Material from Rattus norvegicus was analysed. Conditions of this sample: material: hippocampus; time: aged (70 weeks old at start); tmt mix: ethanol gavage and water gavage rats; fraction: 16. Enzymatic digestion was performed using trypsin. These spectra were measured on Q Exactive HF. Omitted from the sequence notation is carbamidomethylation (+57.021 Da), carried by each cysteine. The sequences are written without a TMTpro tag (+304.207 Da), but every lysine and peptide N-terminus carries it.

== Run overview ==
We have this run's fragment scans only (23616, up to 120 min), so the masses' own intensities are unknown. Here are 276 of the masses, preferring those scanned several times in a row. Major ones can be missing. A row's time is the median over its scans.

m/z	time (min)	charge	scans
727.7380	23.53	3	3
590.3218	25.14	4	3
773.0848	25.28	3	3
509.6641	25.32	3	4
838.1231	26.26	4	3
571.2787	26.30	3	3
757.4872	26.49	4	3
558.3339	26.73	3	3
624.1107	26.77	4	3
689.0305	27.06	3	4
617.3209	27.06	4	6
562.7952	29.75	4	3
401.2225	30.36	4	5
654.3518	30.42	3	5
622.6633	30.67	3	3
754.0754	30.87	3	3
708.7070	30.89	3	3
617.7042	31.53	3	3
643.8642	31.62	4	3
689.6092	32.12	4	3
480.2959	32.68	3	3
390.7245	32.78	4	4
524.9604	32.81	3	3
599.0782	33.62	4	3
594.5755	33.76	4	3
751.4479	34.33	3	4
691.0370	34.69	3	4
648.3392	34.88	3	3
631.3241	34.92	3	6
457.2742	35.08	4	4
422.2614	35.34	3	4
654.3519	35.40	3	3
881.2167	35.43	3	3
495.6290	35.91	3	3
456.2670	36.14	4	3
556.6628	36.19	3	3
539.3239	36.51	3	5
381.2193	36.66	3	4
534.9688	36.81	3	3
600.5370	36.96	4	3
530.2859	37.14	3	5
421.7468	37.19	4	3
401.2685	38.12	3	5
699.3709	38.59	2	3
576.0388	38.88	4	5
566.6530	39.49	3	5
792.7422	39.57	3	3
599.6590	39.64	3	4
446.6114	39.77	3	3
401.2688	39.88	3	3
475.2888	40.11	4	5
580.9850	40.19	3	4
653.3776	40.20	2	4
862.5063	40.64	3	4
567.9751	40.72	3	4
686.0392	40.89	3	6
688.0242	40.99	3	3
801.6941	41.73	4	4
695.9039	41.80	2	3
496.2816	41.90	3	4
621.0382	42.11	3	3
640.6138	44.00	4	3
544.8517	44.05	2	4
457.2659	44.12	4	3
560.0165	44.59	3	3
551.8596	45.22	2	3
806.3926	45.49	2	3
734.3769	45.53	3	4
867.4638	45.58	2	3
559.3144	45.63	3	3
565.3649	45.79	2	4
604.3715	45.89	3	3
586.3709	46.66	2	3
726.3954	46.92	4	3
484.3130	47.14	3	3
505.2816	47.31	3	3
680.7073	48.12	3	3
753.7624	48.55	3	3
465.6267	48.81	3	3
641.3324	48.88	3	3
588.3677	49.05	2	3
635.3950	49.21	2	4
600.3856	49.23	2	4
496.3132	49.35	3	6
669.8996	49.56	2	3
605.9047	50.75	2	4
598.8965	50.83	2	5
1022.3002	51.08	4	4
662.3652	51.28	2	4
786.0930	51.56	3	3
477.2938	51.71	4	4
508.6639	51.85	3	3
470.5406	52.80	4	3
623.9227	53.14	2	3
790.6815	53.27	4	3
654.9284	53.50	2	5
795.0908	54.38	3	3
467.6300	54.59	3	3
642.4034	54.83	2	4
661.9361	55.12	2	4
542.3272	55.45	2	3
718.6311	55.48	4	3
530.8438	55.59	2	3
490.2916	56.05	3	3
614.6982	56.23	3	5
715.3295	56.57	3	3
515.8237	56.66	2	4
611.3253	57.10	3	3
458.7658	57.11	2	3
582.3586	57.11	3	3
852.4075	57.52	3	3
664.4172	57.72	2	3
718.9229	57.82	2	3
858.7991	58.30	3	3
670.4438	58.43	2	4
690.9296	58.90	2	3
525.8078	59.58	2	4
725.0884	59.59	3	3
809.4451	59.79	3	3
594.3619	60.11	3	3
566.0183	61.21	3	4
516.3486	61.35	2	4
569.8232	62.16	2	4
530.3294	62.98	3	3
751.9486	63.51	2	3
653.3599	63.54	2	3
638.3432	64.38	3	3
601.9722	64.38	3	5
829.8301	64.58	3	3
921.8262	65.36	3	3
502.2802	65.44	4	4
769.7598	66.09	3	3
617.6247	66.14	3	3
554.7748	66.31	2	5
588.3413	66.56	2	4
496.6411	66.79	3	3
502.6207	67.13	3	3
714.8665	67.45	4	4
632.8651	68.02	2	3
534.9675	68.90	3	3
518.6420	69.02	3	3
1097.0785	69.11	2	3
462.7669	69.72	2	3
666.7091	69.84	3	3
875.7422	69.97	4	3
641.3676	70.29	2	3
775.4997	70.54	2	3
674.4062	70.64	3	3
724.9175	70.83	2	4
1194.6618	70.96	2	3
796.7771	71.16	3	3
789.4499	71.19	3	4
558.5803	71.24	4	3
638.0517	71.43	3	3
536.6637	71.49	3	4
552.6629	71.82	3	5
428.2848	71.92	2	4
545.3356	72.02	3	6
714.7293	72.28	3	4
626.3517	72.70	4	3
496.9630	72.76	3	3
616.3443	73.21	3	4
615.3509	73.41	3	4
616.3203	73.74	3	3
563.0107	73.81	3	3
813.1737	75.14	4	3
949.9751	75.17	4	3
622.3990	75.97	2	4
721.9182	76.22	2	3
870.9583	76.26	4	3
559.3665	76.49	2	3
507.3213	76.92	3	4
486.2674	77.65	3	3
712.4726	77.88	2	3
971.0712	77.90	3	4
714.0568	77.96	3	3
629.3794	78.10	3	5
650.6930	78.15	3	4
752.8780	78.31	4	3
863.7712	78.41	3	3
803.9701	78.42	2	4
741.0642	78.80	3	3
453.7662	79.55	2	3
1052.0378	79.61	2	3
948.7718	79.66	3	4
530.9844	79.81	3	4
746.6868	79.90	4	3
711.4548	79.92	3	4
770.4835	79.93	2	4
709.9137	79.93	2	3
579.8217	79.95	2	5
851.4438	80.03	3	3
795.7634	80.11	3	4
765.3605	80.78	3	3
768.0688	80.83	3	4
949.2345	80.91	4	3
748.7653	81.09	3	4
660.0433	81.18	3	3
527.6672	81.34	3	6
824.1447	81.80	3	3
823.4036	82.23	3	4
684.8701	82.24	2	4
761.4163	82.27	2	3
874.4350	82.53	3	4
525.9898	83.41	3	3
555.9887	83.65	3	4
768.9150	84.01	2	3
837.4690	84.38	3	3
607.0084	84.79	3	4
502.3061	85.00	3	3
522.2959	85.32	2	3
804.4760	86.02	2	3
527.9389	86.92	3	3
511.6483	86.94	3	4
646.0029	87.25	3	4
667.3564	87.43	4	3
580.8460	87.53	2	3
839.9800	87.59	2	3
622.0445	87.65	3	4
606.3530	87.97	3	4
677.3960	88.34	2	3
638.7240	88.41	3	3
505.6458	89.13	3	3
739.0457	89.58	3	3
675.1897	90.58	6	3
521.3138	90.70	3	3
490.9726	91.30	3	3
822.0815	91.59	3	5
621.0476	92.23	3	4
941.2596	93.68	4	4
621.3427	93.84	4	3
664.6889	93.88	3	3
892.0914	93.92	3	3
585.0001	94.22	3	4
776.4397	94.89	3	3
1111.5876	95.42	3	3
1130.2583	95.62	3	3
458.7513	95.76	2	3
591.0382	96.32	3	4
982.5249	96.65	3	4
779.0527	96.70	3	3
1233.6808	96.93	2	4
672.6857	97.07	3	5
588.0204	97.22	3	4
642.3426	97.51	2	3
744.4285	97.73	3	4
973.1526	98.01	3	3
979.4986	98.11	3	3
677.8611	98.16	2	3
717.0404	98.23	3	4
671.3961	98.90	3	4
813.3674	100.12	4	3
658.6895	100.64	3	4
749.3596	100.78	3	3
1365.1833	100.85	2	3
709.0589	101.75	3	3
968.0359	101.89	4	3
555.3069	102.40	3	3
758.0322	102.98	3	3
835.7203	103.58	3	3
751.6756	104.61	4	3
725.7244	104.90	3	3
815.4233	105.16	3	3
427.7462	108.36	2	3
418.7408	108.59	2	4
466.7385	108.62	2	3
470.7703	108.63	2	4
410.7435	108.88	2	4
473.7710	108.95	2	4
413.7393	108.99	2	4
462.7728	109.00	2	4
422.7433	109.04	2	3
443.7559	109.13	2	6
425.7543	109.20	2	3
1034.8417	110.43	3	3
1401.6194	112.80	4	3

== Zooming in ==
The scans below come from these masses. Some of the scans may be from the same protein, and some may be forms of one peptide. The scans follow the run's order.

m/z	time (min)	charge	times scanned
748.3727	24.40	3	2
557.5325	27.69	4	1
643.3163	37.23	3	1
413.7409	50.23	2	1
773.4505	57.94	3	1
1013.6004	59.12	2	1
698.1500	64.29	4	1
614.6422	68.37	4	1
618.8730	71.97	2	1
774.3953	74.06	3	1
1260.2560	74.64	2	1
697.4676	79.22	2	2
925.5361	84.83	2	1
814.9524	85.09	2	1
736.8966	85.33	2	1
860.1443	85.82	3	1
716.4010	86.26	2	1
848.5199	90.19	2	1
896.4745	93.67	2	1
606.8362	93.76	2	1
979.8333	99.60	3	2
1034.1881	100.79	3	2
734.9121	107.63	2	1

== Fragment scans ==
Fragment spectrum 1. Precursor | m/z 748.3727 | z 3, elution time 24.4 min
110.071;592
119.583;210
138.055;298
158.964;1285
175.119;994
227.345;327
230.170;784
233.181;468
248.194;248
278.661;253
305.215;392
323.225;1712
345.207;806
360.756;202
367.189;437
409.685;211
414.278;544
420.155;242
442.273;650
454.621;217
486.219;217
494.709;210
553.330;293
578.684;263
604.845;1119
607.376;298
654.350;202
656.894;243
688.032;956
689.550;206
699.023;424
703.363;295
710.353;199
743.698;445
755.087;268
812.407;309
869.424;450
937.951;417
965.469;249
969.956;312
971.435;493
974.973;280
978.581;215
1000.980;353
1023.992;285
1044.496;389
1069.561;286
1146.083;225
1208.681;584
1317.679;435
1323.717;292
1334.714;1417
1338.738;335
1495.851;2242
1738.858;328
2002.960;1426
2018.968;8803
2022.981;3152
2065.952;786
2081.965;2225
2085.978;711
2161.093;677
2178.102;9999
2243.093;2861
Peak annotations: 2243.093: parent | 604.845: y7^2 | 175.119: y1 | 442.273: b1 | 110.071: imm H | 1208.681: y7 | 414.278: a1 | 971.435: b6-CH4SO | 305.215: cleaved tag | 1323.717: y8 | 278.661: b2^2 | 978.581: y5 | 360.756: y3^2
Rank 1: HNM(+15.99)CGDTEEEKIR (confidence 0.90)
From: Glutathione S-transferase Mu 5 (Gstm5, Q9Z1B2)

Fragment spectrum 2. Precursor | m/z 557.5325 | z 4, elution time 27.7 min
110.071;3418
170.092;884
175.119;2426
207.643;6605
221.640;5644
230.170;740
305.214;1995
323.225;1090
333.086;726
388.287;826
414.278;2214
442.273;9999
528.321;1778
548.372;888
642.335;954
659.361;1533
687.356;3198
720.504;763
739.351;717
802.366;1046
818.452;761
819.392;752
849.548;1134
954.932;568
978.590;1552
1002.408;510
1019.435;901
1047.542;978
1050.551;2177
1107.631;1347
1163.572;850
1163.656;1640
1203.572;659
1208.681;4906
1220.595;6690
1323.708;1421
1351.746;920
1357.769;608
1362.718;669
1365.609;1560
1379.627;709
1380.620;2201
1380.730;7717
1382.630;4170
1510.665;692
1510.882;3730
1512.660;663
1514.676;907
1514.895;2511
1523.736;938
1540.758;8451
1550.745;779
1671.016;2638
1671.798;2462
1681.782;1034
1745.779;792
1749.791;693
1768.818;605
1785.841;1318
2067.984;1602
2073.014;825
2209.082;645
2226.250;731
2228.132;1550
Against scan 1, this peptide measures about 16.00 Da lighter. The peaks in common include that scan's b1, y1, y5, y7 and y8.
Peak annotations: 442.273: b1 | 1540.758: y10 | 1380.730: y9 | 221.640: b1^2 | 1208.681: y7 | 110.071: imm H | 687.356: b3 | 1671.798: y11 | 175.119: y1 | 414.278: a1 | 305.214: cleaved tag | 528.321: a2 | 978.590: y5 | 659.361: a3 | 1323.708: y8 | 1107.631: y6 | 1785.841: y12 | 849.548: y4 | 1523.736: y10-NH3 | 1019.435: b6 | 720.504: y3 | 333.086: internal CGD | 1362.718: y9-H2O | 1768.818: y12-NH3 | 1002.408: b6-NH3
Rank 1: HNMCGDTEEEKIR (confidence 0.99)
From: Glutathione S-transferase Mu 5 (Gstm5, Q9Z1B2)

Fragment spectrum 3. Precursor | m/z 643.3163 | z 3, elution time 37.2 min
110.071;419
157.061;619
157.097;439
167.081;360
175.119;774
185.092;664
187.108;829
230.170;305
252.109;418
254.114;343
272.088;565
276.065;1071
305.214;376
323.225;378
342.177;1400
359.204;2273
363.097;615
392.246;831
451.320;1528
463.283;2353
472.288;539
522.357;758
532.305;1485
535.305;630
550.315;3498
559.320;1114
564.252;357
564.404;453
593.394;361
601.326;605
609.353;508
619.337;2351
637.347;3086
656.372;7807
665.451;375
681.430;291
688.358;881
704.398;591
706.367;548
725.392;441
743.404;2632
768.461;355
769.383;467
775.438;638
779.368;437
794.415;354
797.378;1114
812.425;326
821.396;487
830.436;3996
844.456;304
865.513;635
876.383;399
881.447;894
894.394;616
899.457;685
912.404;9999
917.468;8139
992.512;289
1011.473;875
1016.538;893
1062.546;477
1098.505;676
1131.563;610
Peak annotations: 912.404: b6 | 917.468: y9 | 656.372: y6 | 830.436: y8 | 550.315: b3 | 637.347: b4 | 743.404: y7 | 463.283: b2 | 619.337: b4-H2O | 359.204: y3 | 532.305: b3-H2O | 342.177: y3-NH3 | 559.320: y5 | 797.378: b5 | 276.065: internal CD | 1016.538: y10 | 1011.473: b7 | 392.246: b1 | 187.108: internal VS | 175.119: y1 | 899.457: y9-H2O | 1098.505: b8 | 185.092: internal SP | 894.394: b6-H2O | 363.097: internal SCD | 1131.563: y11 | 472.288: y4 | 609.353: a4 | 769.383: a5 | 725.392: y7-H2O | 157.097: internal SP-CO | 779.368: b5-H2O | 305.214: cleaved tag | 167.081: internal SP-H2O | 812.425: y8-H2O
Rank 1: SASSCDVSSSPSLPSR (confidence 0.99)
From: GATOR1 complex protein DEPDC5 (Depdc5, A0A8I5YBC5)

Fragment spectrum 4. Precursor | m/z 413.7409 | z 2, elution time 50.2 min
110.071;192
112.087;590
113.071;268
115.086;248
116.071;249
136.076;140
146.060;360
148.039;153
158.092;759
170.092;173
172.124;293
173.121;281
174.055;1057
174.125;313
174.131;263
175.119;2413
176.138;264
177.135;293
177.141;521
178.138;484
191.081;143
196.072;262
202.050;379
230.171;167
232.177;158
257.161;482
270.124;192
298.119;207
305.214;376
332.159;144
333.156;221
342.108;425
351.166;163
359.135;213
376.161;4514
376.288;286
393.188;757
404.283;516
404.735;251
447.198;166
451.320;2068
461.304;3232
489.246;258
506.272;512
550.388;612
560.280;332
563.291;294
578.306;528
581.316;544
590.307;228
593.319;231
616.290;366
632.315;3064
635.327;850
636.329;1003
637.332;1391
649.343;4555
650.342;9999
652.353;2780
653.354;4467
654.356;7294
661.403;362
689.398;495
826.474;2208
Peak annotations: no ion series assigned
Rank 1: no reliable match

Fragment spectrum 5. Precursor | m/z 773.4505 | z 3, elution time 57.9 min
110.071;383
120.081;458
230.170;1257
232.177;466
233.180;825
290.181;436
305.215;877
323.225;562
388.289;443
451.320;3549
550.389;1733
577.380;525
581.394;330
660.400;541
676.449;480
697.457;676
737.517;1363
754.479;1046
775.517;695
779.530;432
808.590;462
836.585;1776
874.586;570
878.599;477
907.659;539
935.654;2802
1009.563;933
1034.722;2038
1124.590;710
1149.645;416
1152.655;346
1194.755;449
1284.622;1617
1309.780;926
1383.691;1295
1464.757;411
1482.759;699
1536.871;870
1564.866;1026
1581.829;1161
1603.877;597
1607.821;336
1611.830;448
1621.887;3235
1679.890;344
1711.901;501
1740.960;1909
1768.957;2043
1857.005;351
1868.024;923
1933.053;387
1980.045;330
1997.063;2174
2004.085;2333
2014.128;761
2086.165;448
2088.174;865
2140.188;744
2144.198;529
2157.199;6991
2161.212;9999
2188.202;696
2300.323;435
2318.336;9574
Peak annotations: 2318.336: parent | 451.320: y1 | 1621.887: b10 | 935.654: b3 | 1768.957: b11 | 1034.722: b4 | 1740.960: a11 | 836.585: b2 | 550.389: y2 | 1284.622: y9 | 737.517: b1 | 1383.691: y10 | 1581.829: y12 | 754.479: y4 | 1564.866: b9 | 1009.563: y7 | 1309.780: b6 | 1868.024: b12 | 305.215: cleaved tag | 1536.871: a9 | 1124.590: y8 | 1482.759: y11 | 697.457: y3 | 1603.877: b10-H2O | 907.659: a3 | 808.590: a2 | 120.081: imm F | 1194.755: b5 | 1464.757: y11-H2O
Rank 1: KVVVCDN(-17.03)GTGFVK (confidence 0.70)
From: Actin-related protein 2 (Actr2, Q5M7U6), if the peptide is right

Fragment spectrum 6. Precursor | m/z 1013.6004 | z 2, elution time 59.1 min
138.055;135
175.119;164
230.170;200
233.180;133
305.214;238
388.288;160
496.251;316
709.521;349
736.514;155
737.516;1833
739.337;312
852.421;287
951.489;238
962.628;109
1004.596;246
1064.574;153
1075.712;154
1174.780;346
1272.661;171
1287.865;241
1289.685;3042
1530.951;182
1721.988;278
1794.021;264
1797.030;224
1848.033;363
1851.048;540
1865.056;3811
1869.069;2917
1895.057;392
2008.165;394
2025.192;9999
Peak annotations: 1289.685: y12 | 737.516: b1 | 709.521: a1 | 1174.780: b5 | 496.251: y4 | 739.337: y7 | 852.421: y8 | 1004.596: parent-H2O^2 | 1287.865: b6 | 305.214: cleaved tag | 951.489: y9 | 1530.951: b9 | 1272.661: y12-NH3 | 175.119: y1 | 1075.712: b4 | 1064.574: y10 | 962.628: b3
Rank 1: KPQLVIGGESFSR (confidence 0.99)
From: Phospholipase ABHD3 (Abhd3, D4A3D4)

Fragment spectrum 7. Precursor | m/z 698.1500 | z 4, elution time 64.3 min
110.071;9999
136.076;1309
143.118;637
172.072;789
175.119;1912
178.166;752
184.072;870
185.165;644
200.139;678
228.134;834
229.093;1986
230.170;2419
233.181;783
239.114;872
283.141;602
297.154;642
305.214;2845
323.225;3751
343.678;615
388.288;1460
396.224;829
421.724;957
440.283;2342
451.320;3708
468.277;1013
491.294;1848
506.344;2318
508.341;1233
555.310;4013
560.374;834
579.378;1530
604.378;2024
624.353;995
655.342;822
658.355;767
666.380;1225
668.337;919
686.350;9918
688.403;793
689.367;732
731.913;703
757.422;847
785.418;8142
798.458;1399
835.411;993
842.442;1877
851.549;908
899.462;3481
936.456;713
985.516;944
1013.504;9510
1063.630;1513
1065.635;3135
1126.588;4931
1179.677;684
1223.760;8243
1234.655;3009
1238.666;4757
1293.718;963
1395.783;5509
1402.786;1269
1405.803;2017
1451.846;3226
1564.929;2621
Peak annotations: 686.350: b3 | 1013.504: b7 | 1223.760: y5 | 785.418: b4 | 1126.588: b8 | 555.310: b2 | 451.320: y1 | 899.462: b6 | 1451.846: y7 | 305.214: cleaved tag | 1564.929: y8 | 440.283: a1 | 506.344: y3^2 | 229.093: internal NN | 842.442: b5 | 579.378: y2 | 136.076: imm Y | 468.277: b1 | 985.516: a7 | 668.337: b3-H2O | 757.422: a4 | 228.134: internal NL | 172.072: internal GN | 658.355: a3 | 200.139: internal NL-CO
Rank 1: YSMVGGNLVINNPDKQK (confidence 0.99)
From: Contactin-1 (Cntn1, Q63198)

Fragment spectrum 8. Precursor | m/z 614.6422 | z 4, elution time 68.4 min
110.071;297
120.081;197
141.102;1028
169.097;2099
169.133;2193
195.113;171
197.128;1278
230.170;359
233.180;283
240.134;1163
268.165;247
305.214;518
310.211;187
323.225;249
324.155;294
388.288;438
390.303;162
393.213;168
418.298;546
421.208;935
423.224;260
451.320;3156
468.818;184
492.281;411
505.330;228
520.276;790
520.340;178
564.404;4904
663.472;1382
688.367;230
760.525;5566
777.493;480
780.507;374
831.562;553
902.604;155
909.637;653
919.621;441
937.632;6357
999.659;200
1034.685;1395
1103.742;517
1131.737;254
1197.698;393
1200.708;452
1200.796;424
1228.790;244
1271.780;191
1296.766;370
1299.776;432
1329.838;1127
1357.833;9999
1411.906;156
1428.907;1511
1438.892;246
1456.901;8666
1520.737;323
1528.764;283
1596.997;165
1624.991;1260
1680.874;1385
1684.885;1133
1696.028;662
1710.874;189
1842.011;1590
Peak annotations: 1357.833: b7 | 1456.901: b8 | 937.632: b3 | 760.525: y4 | 564.404: y2 | 451.320: y1 | 169.133: internal VP-CO | 169.097: internal PA | 1428.907: a8 | 1034.685: b4 | 663.472: y3 | 197.128: internal VP | 1624.991: b10 | 240.134: internal PAA | 1329.838: a7 | 141.102: internal PA-CO | 421.208: internal PPPE | 520.276: internal PPPEV | 1696.028: b11 | 909.637: a3 | 831.562: y5 | 418.298: b1 | 305.214: cleaved tag | 1103.742: a5 | 919.621: b3-H2O | 1200.796: a6 | 324.155: internal PPE | 423.224: internal PPEV | 1131.737: b5 | 268.165: internal VPA | 1438.892: b8-H2O | 1228.790: b6 | 505.330: b2 | 999.659: y7 | 310.211: internal PVL | 520.340: internal SK | 195.113: internal PP | 1596.997: a10 | 390.303: a1 | 902.604: y6
Rank 1: ISKPPPEVPAAPVLK (confidence 0.99)
From: Gamma-aminobutyric acid receptor subunit alpha-4 (Gabra4, P28471)

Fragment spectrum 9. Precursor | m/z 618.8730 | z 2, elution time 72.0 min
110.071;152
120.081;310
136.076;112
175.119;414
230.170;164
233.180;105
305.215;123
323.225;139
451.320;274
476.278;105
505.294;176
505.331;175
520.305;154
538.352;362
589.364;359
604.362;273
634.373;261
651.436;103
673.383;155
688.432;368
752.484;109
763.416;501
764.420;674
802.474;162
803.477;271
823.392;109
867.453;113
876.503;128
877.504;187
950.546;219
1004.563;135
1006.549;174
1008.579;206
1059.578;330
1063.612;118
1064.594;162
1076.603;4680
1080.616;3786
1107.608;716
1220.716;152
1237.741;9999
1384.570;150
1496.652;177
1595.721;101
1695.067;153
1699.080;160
Peak annotations: 175.119: y1 | 688.432: b4 | 589.364: b3 | 120.081: imm F | 802.474: b5 | 305.215: cleaved tag | 476.278: b2
Rank 1: GNLVNFLR (confidence 0.90)
From: Megakaryocyte-associated tyrosine-protein kinase (Matk, P41243)

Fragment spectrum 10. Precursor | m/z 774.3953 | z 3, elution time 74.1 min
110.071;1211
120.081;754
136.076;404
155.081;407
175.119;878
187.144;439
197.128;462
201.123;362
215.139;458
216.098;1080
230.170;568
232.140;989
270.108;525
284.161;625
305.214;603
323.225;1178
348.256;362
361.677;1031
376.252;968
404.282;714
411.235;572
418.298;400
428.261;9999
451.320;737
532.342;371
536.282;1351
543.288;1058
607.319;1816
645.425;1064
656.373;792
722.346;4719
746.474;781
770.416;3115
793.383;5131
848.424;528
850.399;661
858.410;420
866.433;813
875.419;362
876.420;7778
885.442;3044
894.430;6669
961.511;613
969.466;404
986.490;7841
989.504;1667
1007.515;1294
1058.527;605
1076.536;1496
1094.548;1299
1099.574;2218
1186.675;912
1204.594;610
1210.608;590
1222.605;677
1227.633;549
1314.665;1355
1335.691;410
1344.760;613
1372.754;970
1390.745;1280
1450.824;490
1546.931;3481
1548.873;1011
Peak annotations: no ion series assigned
Rank 1: unassigned

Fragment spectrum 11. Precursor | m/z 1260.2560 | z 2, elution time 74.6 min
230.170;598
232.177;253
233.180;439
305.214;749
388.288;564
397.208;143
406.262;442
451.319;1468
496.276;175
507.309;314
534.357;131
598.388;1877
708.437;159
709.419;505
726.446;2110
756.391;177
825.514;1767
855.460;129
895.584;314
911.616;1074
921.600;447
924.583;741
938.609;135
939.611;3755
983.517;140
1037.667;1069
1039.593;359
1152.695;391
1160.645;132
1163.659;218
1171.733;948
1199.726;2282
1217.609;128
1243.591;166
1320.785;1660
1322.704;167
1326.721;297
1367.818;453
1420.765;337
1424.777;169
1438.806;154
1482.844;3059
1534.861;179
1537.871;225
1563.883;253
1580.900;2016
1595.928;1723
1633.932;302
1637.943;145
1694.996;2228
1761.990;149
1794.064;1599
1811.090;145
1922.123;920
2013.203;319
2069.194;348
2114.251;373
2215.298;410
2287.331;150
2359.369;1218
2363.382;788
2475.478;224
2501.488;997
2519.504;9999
Peak annotations: 2519.504: parent | 939.611: b3 | 1482.844: b8 | 1199.726: b5 | 1694.996: b10 | 726.446: y3 | 1580.900: y11 | 598.388: y2 | 825.514: y4 | 1595.928: b9 | 1320.785: y9 | 1794.064: b11 | 451.319: y1 | 911.616: a3 | 1037.667: y6 | 1171.733: a5 | 1922.123: b12 | 305.214: cleaved tag | 924.583: y5 | 709.419: y3-NH3 | 1367.818: b7 | 921.600: b3-H2O | 406.262: b1 | 1152.695: y7 | 2114.251: y13 | 2069.194: b13 | 2013.203: y12 | 507.309: b2 | 1563.883: y11-NH3 | 496.276: internal PADIV | 708.437: y3-H2O | 397.208: internal PADI | 534.357: internal TK
Rank 1: TTKPYPADIVVQFK (confidence 0.99)
From: Contactin-1 (Cntn1, Q63198)

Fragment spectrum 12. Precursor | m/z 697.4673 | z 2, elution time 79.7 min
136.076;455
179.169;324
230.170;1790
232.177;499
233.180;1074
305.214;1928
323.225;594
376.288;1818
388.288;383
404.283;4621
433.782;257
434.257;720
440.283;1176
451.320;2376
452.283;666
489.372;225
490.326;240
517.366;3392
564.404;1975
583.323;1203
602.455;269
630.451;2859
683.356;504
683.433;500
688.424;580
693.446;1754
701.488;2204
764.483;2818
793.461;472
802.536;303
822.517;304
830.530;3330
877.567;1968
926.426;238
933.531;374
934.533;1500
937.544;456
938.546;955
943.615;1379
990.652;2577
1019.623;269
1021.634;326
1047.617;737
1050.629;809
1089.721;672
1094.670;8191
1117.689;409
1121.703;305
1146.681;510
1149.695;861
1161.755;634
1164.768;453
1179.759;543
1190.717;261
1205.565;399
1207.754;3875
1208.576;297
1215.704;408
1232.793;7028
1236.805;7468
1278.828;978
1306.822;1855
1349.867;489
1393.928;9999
Peak annotations: 1393.928: parent | 404.283: b1 | 517.366: b2 | 830.530: b5 | 630.451: b3 | 764.483: y4 | 990.652: y6 | 451.320: y1 | 701.488: b4 | 564.404: y2 | 877.567: y5 | 305.214: cleaved tag | 376.288: a1 | 693.446: y3 | 943.615: b6 | 802.536: a5 | 602.455: a3 | 489.372: a2
Rank 1: VLLAELK (confidence 0.99)
From: Protein kinase C delta type (Prkcd, P09215)

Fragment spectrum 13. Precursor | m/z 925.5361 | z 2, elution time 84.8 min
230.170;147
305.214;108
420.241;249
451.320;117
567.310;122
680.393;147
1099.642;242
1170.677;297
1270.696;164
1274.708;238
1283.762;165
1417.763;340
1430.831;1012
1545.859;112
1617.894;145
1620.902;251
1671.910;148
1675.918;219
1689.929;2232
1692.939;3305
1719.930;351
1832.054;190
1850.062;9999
Peak annotations: no ion series assigned
Rank 1: unassigned

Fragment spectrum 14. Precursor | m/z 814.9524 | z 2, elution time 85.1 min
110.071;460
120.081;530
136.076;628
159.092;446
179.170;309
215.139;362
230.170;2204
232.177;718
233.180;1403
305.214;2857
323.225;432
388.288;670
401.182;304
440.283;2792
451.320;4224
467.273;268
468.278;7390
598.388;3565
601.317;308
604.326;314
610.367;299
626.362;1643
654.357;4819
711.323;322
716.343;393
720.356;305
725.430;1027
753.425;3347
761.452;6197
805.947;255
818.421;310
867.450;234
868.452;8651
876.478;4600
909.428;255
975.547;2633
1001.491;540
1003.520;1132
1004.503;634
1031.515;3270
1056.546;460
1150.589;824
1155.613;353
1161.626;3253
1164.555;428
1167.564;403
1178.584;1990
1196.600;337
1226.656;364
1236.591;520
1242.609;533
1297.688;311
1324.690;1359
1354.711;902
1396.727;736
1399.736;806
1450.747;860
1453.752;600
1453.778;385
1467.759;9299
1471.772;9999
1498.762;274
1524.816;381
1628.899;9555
Peak annotations: 1628.899: parent | 868.452: b4 | 468.278: b1 | 761.452: y3 | 654.357: b2 | 876.478: y4 | 451.320: y1 | 598.388: y2 | 753.425: b3 | 1031.515: b5 | 1161.626: y6 | 305.214: cleaved tag | 440.283: a1 | 975.547: y5 | 1178.584: b6 | 626.362: a2 | 1003.520: a5 | 725.430: a3 | 1150.589: a6 | 136.076: imm Y | 120.081: imm F | 159.092: imm W | 401.182: internal WVD | 805.947: parent-H2O^2
Rank 1: YWVDYFK (confidence 0.99)
From: Neutral cholesterol ester hydrolase 1 (Nceh1, B2GV54)

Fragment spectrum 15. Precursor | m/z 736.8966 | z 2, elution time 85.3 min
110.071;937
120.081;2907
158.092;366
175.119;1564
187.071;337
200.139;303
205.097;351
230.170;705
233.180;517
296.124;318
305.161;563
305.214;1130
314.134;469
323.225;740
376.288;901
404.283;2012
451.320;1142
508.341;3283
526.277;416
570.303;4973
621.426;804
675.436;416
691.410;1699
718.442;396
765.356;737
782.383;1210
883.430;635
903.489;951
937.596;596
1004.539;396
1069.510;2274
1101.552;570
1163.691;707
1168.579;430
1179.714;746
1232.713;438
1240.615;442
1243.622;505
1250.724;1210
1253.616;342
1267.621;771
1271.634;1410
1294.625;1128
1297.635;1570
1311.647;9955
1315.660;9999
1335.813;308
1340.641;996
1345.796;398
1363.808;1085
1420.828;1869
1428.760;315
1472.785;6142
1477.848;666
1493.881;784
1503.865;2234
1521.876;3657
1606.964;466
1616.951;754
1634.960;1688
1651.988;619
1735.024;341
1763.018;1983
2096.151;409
Peak annotations: 1472.785: parent | 570.303: y4 | 120.081: imm F | 1069.510: y8 | 404.283: b1 | 691.410: b3 | 175.119: y1 | 782.383: y6 | 305.214: cleaved tag | 903.489: b5 | 376.288: a1 | 765.356: y6-NH3 | 883.430: y7 | 305.161: y2-NH3 | 314.134: internal TPD | 1004.539: b6 | 158.092: y1-NH3 | 296.124: internal TPD-H2O
Rank 1: VWTPDTFFR (confidence 0.99)
From: Gamma-aminobutyric acid receptor subunit alpha-4 (Gabra4, P28471)

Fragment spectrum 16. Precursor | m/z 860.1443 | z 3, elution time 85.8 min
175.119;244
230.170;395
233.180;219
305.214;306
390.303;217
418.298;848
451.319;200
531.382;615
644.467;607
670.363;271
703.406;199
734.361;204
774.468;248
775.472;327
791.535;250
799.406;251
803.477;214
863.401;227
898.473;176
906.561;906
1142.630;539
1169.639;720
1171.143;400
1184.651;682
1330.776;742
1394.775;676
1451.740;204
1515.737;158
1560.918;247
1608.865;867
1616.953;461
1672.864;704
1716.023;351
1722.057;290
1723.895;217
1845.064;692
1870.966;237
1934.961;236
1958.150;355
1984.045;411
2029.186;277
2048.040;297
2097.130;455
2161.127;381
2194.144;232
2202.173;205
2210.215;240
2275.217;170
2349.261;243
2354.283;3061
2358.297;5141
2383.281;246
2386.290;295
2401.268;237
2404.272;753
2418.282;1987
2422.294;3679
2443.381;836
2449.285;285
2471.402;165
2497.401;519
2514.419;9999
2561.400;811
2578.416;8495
Peak annotations: 2578.416: parent | 906.561: b5 | 1608.865: y11-CH4SO | 418.298: b1 | 1330.776: y9-CH4SO | 1672.864: y11 | 1845.064: b10 | 1184.651: b7 | 1394.775: y9 | 531.382: b2 | 644.467: b3 | 1616.953: b8 | 2097.130: y15-CH4SO | 1984.045: y14-CH4SO | 2161.127: y15 | 1958.150: b11 | 1716.023: b9 | 305.214: cleaved tag | 2048.040: y14 | 2386.290: b15-H2O | 2029.186: b12 | 670.363: y6-CH4SO | 799.406: y7-CH4SO | 791.535: b4 | 175.119: y1 | 1870.966: y13-CH4SO | 1934.961: y13 | 863.401: y7 | 390.303: a1 | 1723.895: y12-CH4SO | 734.361: y6 | 898.473: y8-CH4SO
Rank 1: LLLFDYDKVELANM(+15.99)NR (confidence 0.99)
From: Ubiquitin-like modifier-activating enzyme 5 (Uba5, Q5M7A4)

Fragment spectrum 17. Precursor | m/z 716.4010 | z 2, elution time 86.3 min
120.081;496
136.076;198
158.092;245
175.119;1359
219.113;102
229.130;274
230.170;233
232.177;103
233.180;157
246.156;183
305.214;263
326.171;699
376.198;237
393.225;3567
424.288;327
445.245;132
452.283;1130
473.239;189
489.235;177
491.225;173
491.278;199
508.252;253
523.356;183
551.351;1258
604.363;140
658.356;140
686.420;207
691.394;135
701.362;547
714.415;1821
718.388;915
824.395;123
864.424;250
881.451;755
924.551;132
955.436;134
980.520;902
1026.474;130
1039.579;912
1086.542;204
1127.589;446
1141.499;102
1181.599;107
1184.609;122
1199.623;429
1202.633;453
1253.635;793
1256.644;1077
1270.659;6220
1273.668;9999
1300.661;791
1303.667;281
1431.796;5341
Peak annotations: 1431.796: parent | 393.225: y3 | 714.415: b3 | 175.119: y1 | 551.351: b2 | 452.283: b1 | 718.388: y6 | 1039.579: b6 | 980.520: y8 | 881.451: y7 | 326.171: internal PLD | 701.362: y6-NH3 | 120.081: imm F | 424.288: a1 | 229.130: y2-NH3 | 305.214: cleaved tag | 508.252: y4 | 864.424: y7-NH3 | 158.092: y1-NH3 | 376.198: y3-NH3 | 686.420: a3 | 136.076: imm Y | 473.239: internal PLDF | 246.156: y2 | 523.356: a2 | 489.235: internal YPLD | 491.225: y4-NH3 | 924.551: b5
Rank 1: FVYPLDFAR (confidence 0.99)
From: ADP/ATP translocase 1 (Slc25a4, Q05962) (or a close relative)

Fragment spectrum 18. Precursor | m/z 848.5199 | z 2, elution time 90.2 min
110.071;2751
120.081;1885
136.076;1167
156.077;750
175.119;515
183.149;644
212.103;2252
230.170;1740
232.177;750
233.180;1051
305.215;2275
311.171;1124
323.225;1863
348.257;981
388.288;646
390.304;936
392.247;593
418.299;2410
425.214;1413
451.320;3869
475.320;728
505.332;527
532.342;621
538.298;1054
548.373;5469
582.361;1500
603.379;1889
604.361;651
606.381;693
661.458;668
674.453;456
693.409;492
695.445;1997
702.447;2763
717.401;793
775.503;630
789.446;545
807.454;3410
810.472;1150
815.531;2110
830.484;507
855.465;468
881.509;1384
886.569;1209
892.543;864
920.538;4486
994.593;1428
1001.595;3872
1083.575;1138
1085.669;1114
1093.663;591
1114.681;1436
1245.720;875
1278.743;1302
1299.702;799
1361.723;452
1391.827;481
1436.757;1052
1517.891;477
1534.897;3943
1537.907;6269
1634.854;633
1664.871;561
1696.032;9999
Peak annotations: 1696.032: parent | 1001.595: b8 | 451.320: y1 | 702.447: b5 | 418.299: b1 | 305.215: cleaved tag | 815.531: b6 | 695.445: y3 | 603.379: b4 | 582.361: y2 | 1114.681: b9 | 994.593: y6 | 881.509: y5 | 1278.743: y10 | 886.569: b7 | 810.472: y4 | 390.304: a1 | 1245.720: b10 | 475.320: b2 | 532.342: b3 | 1093.663: y7 | 674.453: a5
Rank 1: LGGAVLADIMK (confidence 0.99)
From: Actin-related protein 2 (Actr2, Q5M7U6)

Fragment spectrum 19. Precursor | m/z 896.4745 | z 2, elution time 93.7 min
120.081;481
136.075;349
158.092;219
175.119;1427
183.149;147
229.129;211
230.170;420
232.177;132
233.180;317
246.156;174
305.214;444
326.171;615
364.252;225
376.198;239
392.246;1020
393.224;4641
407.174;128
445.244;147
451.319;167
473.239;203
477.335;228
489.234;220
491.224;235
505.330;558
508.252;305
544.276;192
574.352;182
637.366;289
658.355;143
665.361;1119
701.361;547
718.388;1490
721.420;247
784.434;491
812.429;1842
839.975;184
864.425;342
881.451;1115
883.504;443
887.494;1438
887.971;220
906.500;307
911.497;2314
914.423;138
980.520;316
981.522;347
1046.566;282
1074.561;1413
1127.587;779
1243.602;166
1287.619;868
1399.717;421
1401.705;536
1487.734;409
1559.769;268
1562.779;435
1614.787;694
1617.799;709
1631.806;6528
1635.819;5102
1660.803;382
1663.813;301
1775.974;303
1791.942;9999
Compared with scan 17, this peptide measures about 360.15 Da heavier. Shared peaks include scan 17's y1, y2, y3, y4, y6, y7 and y8. Moved by the same mass: that scan's b1 to 812.429 (b4 here), b2 to 911.497 (b5 here), b3 to 1074.561 (b6 here), b6 to 1399.717 (b9 here).
Peak annotations: 1791.942: parent | 393.224: y3 | 911.497: b5 | 812.429: b4 | 718.388: y6 | 175.119: y1 | 1074.561: b6 | 665.361: b3 | 881.451: y7 | 392.246: b1 | 1287.619: y10 | 1127.587: y9 | 326.171: internal PLD | 505.330: b2 | 701.361: y6-NH3 | 784.434: a4 | 120.081: imm F | 305.214: cleaved tag | 883.504: a5 | 1399.717: b9 | 136.075: imm Y | 981.522: y8 13C | 864.425: y7-NH3 | 980.520: y8 | 508.252: y4 | 637.366: a3 | 1046.566: a6 | 376.198: y3-NH3 | 491.224: y4-NH3 | 477.335: a2 | 364.252: a1 | 489.234: internal YPLD | 158.092: y1-NH3 | 229.129: y2-NH3 | 473.239: internal PLDF | 544.276: internal PLDFA | 246.156: y2 | 407.174: internal CFV
Rank 1: SLCFVYPLDFAR (confidence 0.99)
From: ADP/ATP translocase 1 (Slc25a4, Q05962) (or a close relative)

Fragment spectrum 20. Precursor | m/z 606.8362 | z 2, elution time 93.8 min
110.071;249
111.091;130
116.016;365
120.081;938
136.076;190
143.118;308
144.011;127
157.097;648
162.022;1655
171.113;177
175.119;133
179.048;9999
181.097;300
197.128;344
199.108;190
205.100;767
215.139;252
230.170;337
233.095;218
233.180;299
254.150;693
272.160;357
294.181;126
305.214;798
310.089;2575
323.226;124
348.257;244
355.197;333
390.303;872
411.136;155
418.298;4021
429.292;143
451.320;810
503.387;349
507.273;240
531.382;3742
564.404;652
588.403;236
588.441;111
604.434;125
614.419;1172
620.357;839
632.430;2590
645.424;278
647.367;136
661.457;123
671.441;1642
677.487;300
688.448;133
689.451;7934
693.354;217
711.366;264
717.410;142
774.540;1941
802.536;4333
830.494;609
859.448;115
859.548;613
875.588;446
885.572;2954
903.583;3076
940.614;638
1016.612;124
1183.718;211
Peak annotations: no ion series assigned
Rank 1: no confident match

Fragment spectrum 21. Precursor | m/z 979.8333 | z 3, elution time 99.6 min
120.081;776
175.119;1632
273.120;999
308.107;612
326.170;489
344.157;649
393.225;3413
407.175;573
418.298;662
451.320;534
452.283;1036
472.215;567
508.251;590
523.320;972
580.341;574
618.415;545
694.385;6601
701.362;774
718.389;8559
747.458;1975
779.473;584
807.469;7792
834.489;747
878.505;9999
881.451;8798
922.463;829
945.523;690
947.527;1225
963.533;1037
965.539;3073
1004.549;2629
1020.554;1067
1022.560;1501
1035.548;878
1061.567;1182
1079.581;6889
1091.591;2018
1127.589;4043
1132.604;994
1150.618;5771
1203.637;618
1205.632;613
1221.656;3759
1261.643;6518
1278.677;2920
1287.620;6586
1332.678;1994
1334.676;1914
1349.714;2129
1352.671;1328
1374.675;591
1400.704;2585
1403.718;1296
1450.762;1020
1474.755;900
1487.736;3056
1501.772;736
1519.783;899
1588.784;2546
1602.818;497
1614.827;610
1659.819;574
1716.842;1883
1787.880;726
Relative to scan 19, this peptide measures about 1145.54 Da heavier. Recurring here: that scan's y1, y3, y4, y6, y7, y9 and y10.
Peak annotations: 878.505: b6 | 881.451: y7 | 718.389: y6 | 807.469: b5 | 1079.581: b9 | 694.385: b4 | 1287.620: y10 | 1261.643: b12-NH3 | 1150.618: b10 | 1127.589: y9 | 1221.656: b11 | 393.225: y3 | 965.539: b7 | 1487.736: y12 | 1278.677: b12 | 1004.549: b8-H2O | 1400.704: y11 | 1588.784: y13 | 1349.714: b13 | 1332.678: b13-NH3 | 1716.842: y15 | 175.119: y1 | 1022.560: b8 | 947.527: b7-H2O | 1061.567: b9-H2O | 452.283: b1 | 1450.762: b14 | 273.120: internal ASGG | 1132.604: b10-H2O | 523.320: b2 | 1519.783: b15-H2O | 120.081: imm F | 701.362: y6-NH3 | 1787.880: y16 | 1203.637: b11-H2O | 308.107: internal CF | 508.251: y4 | 779.473: a5 | 580.341: b3 | 1659.819: y14 | 407.175: internal CFV | 326.170: internal PLD
Rank 1: FAGNLASGGAAGATSLCFVYPLDFAR (confidence 0.99)
From: ADP/ATP translocase 1 (Slc25a4, Q05962) (or a close relative)

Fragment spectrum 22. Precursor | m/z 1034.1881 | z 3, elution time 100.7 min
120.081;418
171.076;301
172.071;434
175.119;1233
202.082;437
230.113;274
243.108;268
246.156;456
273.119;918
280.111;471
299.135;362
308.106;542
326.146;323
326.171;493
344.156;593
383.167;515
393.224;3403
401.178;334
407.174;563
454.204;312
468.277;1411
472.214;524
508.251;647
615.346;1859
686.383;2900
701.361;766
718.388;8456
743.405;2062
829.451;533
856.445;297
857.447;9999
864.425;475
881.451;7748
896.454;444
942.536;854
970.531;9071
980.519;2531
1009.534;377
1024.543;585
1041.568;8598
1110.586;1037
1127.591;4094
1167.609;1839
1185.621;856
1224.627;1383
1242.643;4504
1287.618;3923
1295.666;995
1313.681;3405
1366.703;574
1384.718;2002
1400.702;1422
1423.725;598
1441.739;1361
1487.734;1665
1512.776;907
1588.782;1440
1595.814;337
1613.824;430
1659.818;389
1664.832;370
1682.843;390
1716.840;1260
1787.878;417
Relative to scan 21, the neutral mass is about 163.06 Da heavier. Recurring here: scan 21's y9, y10, y11, y12, y13, y14, y15 and y16. Shifted by that mass: that scan's b1 to 615.346 (b2 here), b2 to 686.383 (b3 here), b3 to 743.405 (b4 here), b4 to 857.447 (b5 here), b5 to 970.531 (b6 here).
Peak annotations: 857.447: b5 | 970.531: b6 | 1041.568: b7 | 718.388: y6 | 881.451: y7 | 1242.643: b10 | 1127.591: y9 | 1287.618: y10 | 1313.681: b11 | 393.224: y3 | 686.383: b3 | 980.519: y8 | 743.405: b4 | 1384.718: b12 | 615.346: b2 | 1167.609: b9-H2O | 1487.734: y12 | 1588.782: y13 | 1400.702: y11 | 468.277: b1 | 1224.627: b10-H2O | 1441.739: b13 | 1716.840: y15 | 175.119: y1 | 1110.586: b8-H2O | 1295.666: b11-H2O | 273.119: internal ASGG | 1512.776: b14 | 1185.621: b9 | 942.536: a6 | 701.361: y6-NH3 | 508.251: y4 | 1423.725: b13-H2O | 1024.543: b7-NH3 | 1366.703: b12-H2O | 407.174: internal CFV | 308.106: internal CF | 829.451: a5 | 326.171: internal PLD | 864.425: y7-NH3 | 280.111: internal CF-CO | 246.156: y2 | 202.082: internal SGG | 172.071: internal GN | 1613.824: b15 | 120.081: imm F | 1787.878: y16 | 1682.843: b16-H2O | 1659.818: y14 | 1595.814: b15-H2O | 230.113: internal GAT | 243.108: internal AGN
Rank 1: YFAGNLASGGAAGATSLCFVYPLDFAR (confidence 0.99)
From: ADP/ATP translocase 1 (Slc25a4, Q05962) (or a close relative)

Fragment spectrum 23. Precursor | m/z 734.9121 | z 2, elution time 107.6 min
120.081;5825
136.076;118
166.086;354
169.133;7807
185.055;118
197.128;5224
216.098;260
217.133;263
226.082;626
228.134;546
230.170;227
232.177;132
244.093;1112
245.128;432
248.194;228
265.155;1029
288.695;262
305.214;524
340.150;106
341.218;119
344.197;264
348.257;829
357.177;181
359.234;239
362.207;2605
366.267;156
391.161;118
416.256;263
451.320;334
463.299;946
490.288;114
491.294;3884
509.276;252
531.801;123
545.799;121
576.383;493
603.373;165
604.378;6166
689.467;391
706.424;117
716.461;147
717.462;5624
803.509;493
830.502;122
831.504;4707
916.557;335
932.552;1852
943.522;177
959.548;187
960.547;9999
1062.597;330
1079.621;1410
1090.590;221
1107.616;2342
Peak annotations: 960.547: b5 | 169.133: internal PV-CO | 604.378: b2 | 120.081: imm F | 717.462: b3 | 197.128: internal PV | 831.504: b4 | 491.294: b1 | 362.207: y3 | 1107.616: b6 | 932.552: a5 | 1079.621: a6 | 244.093: internal NE | 265.155: y2 | 463.299: a1 | 226.082: internal NE-H2O | 228.134: internal LN | 305.214: cleaved tag | 576.383: a2 | 803.509: a4 | 245.128: internal FP | 689.467: a3 | 166.086: y1 | 344.197: y3-H2O | 217.133: internal FP-CO | 216.098: internal NE-CO | 509.276: y4 | 1090.590: b6-NH3 | 357.177: internal LNE | 943.522: b5-NH3 | 341.218: internal LLN | 391.161: internal NEF
Rank 1: WLLNEFPVF (confidence 0.99)
From: Contactin-1 (Cntn1, Q63198)

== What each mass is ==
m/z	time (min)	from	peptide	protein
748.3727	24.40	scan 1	HNM(+15.99)CGDTEEEKIR	Gstm5
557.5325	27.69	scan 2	HNMCGDTEEEKIR	Gstm5
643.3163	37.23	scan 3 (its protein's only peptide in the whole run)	SASSCDVSSSPSLPSR	Depdc5 (rests on one peptide)
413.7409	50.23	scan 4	not assigned	-
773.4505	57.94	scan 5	KVVVCDN(-17.03)GTGFVK (uncertain)	Actr2, if the peptide is right
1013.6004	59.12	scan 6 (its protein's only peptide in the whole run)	KPQLVIGGESFSR	Abhd3 (rests on one peptide)
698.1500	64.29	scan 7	YSMVGGNLVINNPDKQK	Cntn1
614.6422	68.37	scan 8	ISKPPPEVPAAPVLK	Gabra4
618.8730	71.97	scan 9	GNLVNFLR	Matk
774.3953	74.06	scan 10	not assigned	-
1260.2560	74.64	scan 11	TTKPYPADIVVQFK	Cntn1
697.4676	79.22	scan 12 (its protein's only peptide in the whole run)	VLLAELK	Prkcd (rests on one peptide)
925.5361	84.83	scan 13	not assigned	-
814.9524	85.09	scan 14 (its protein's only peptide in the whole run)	YWVDYFK	Nceh1 (rests on one peptide)
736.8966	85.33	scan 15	VWTPDTFFR	Gabra4
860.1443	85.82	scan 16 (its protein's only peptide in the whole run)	LLLFDYDKVELANM(+15.99)NR	Uba5 (rests on one peptide)
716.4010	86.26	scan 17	FVYPLDFAR	Slc25a4 (or a close relative)
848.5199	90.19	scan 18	LGGAVLADIMK	Actr2
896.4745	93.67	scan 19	SLCFVYPLDFAR	Slc25a4 (or a close relative)
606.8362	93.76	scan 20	not assigned	-
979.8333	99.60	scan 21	FAGNLASGGAAGATSLCFVYPLDFAR	Slc25a4 (or a close relative)
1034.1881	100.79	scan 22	YFAGNLASGGAAGATSLCFVYPLDFAR	Slc25a4 (or a close relative)
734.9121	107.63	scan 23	WLLNEFPVF	Cntn1

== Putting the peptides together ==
- Scans 7, 11 and 23: 3 peptides of Contactin-1 (Cntn1, Q63198). These scans cover residues 91-107, 172-180 and 236-249 of its 1021 residues.
- Scans 8 and 15: 2 peptides of Gamma-aminobutyric acid receptor subunit alpha-4 (Gabra4, P28471). These scans cover residues 127-135 and 355-369 of its 552 residues.
- Scans 17, 19, 21 and 22: 4 peptides of ADP/ATP translocase 1 (Slc25a4, Q05962). These scans cover residues 112-138 of its 298 residues. Each could also come from a close relative.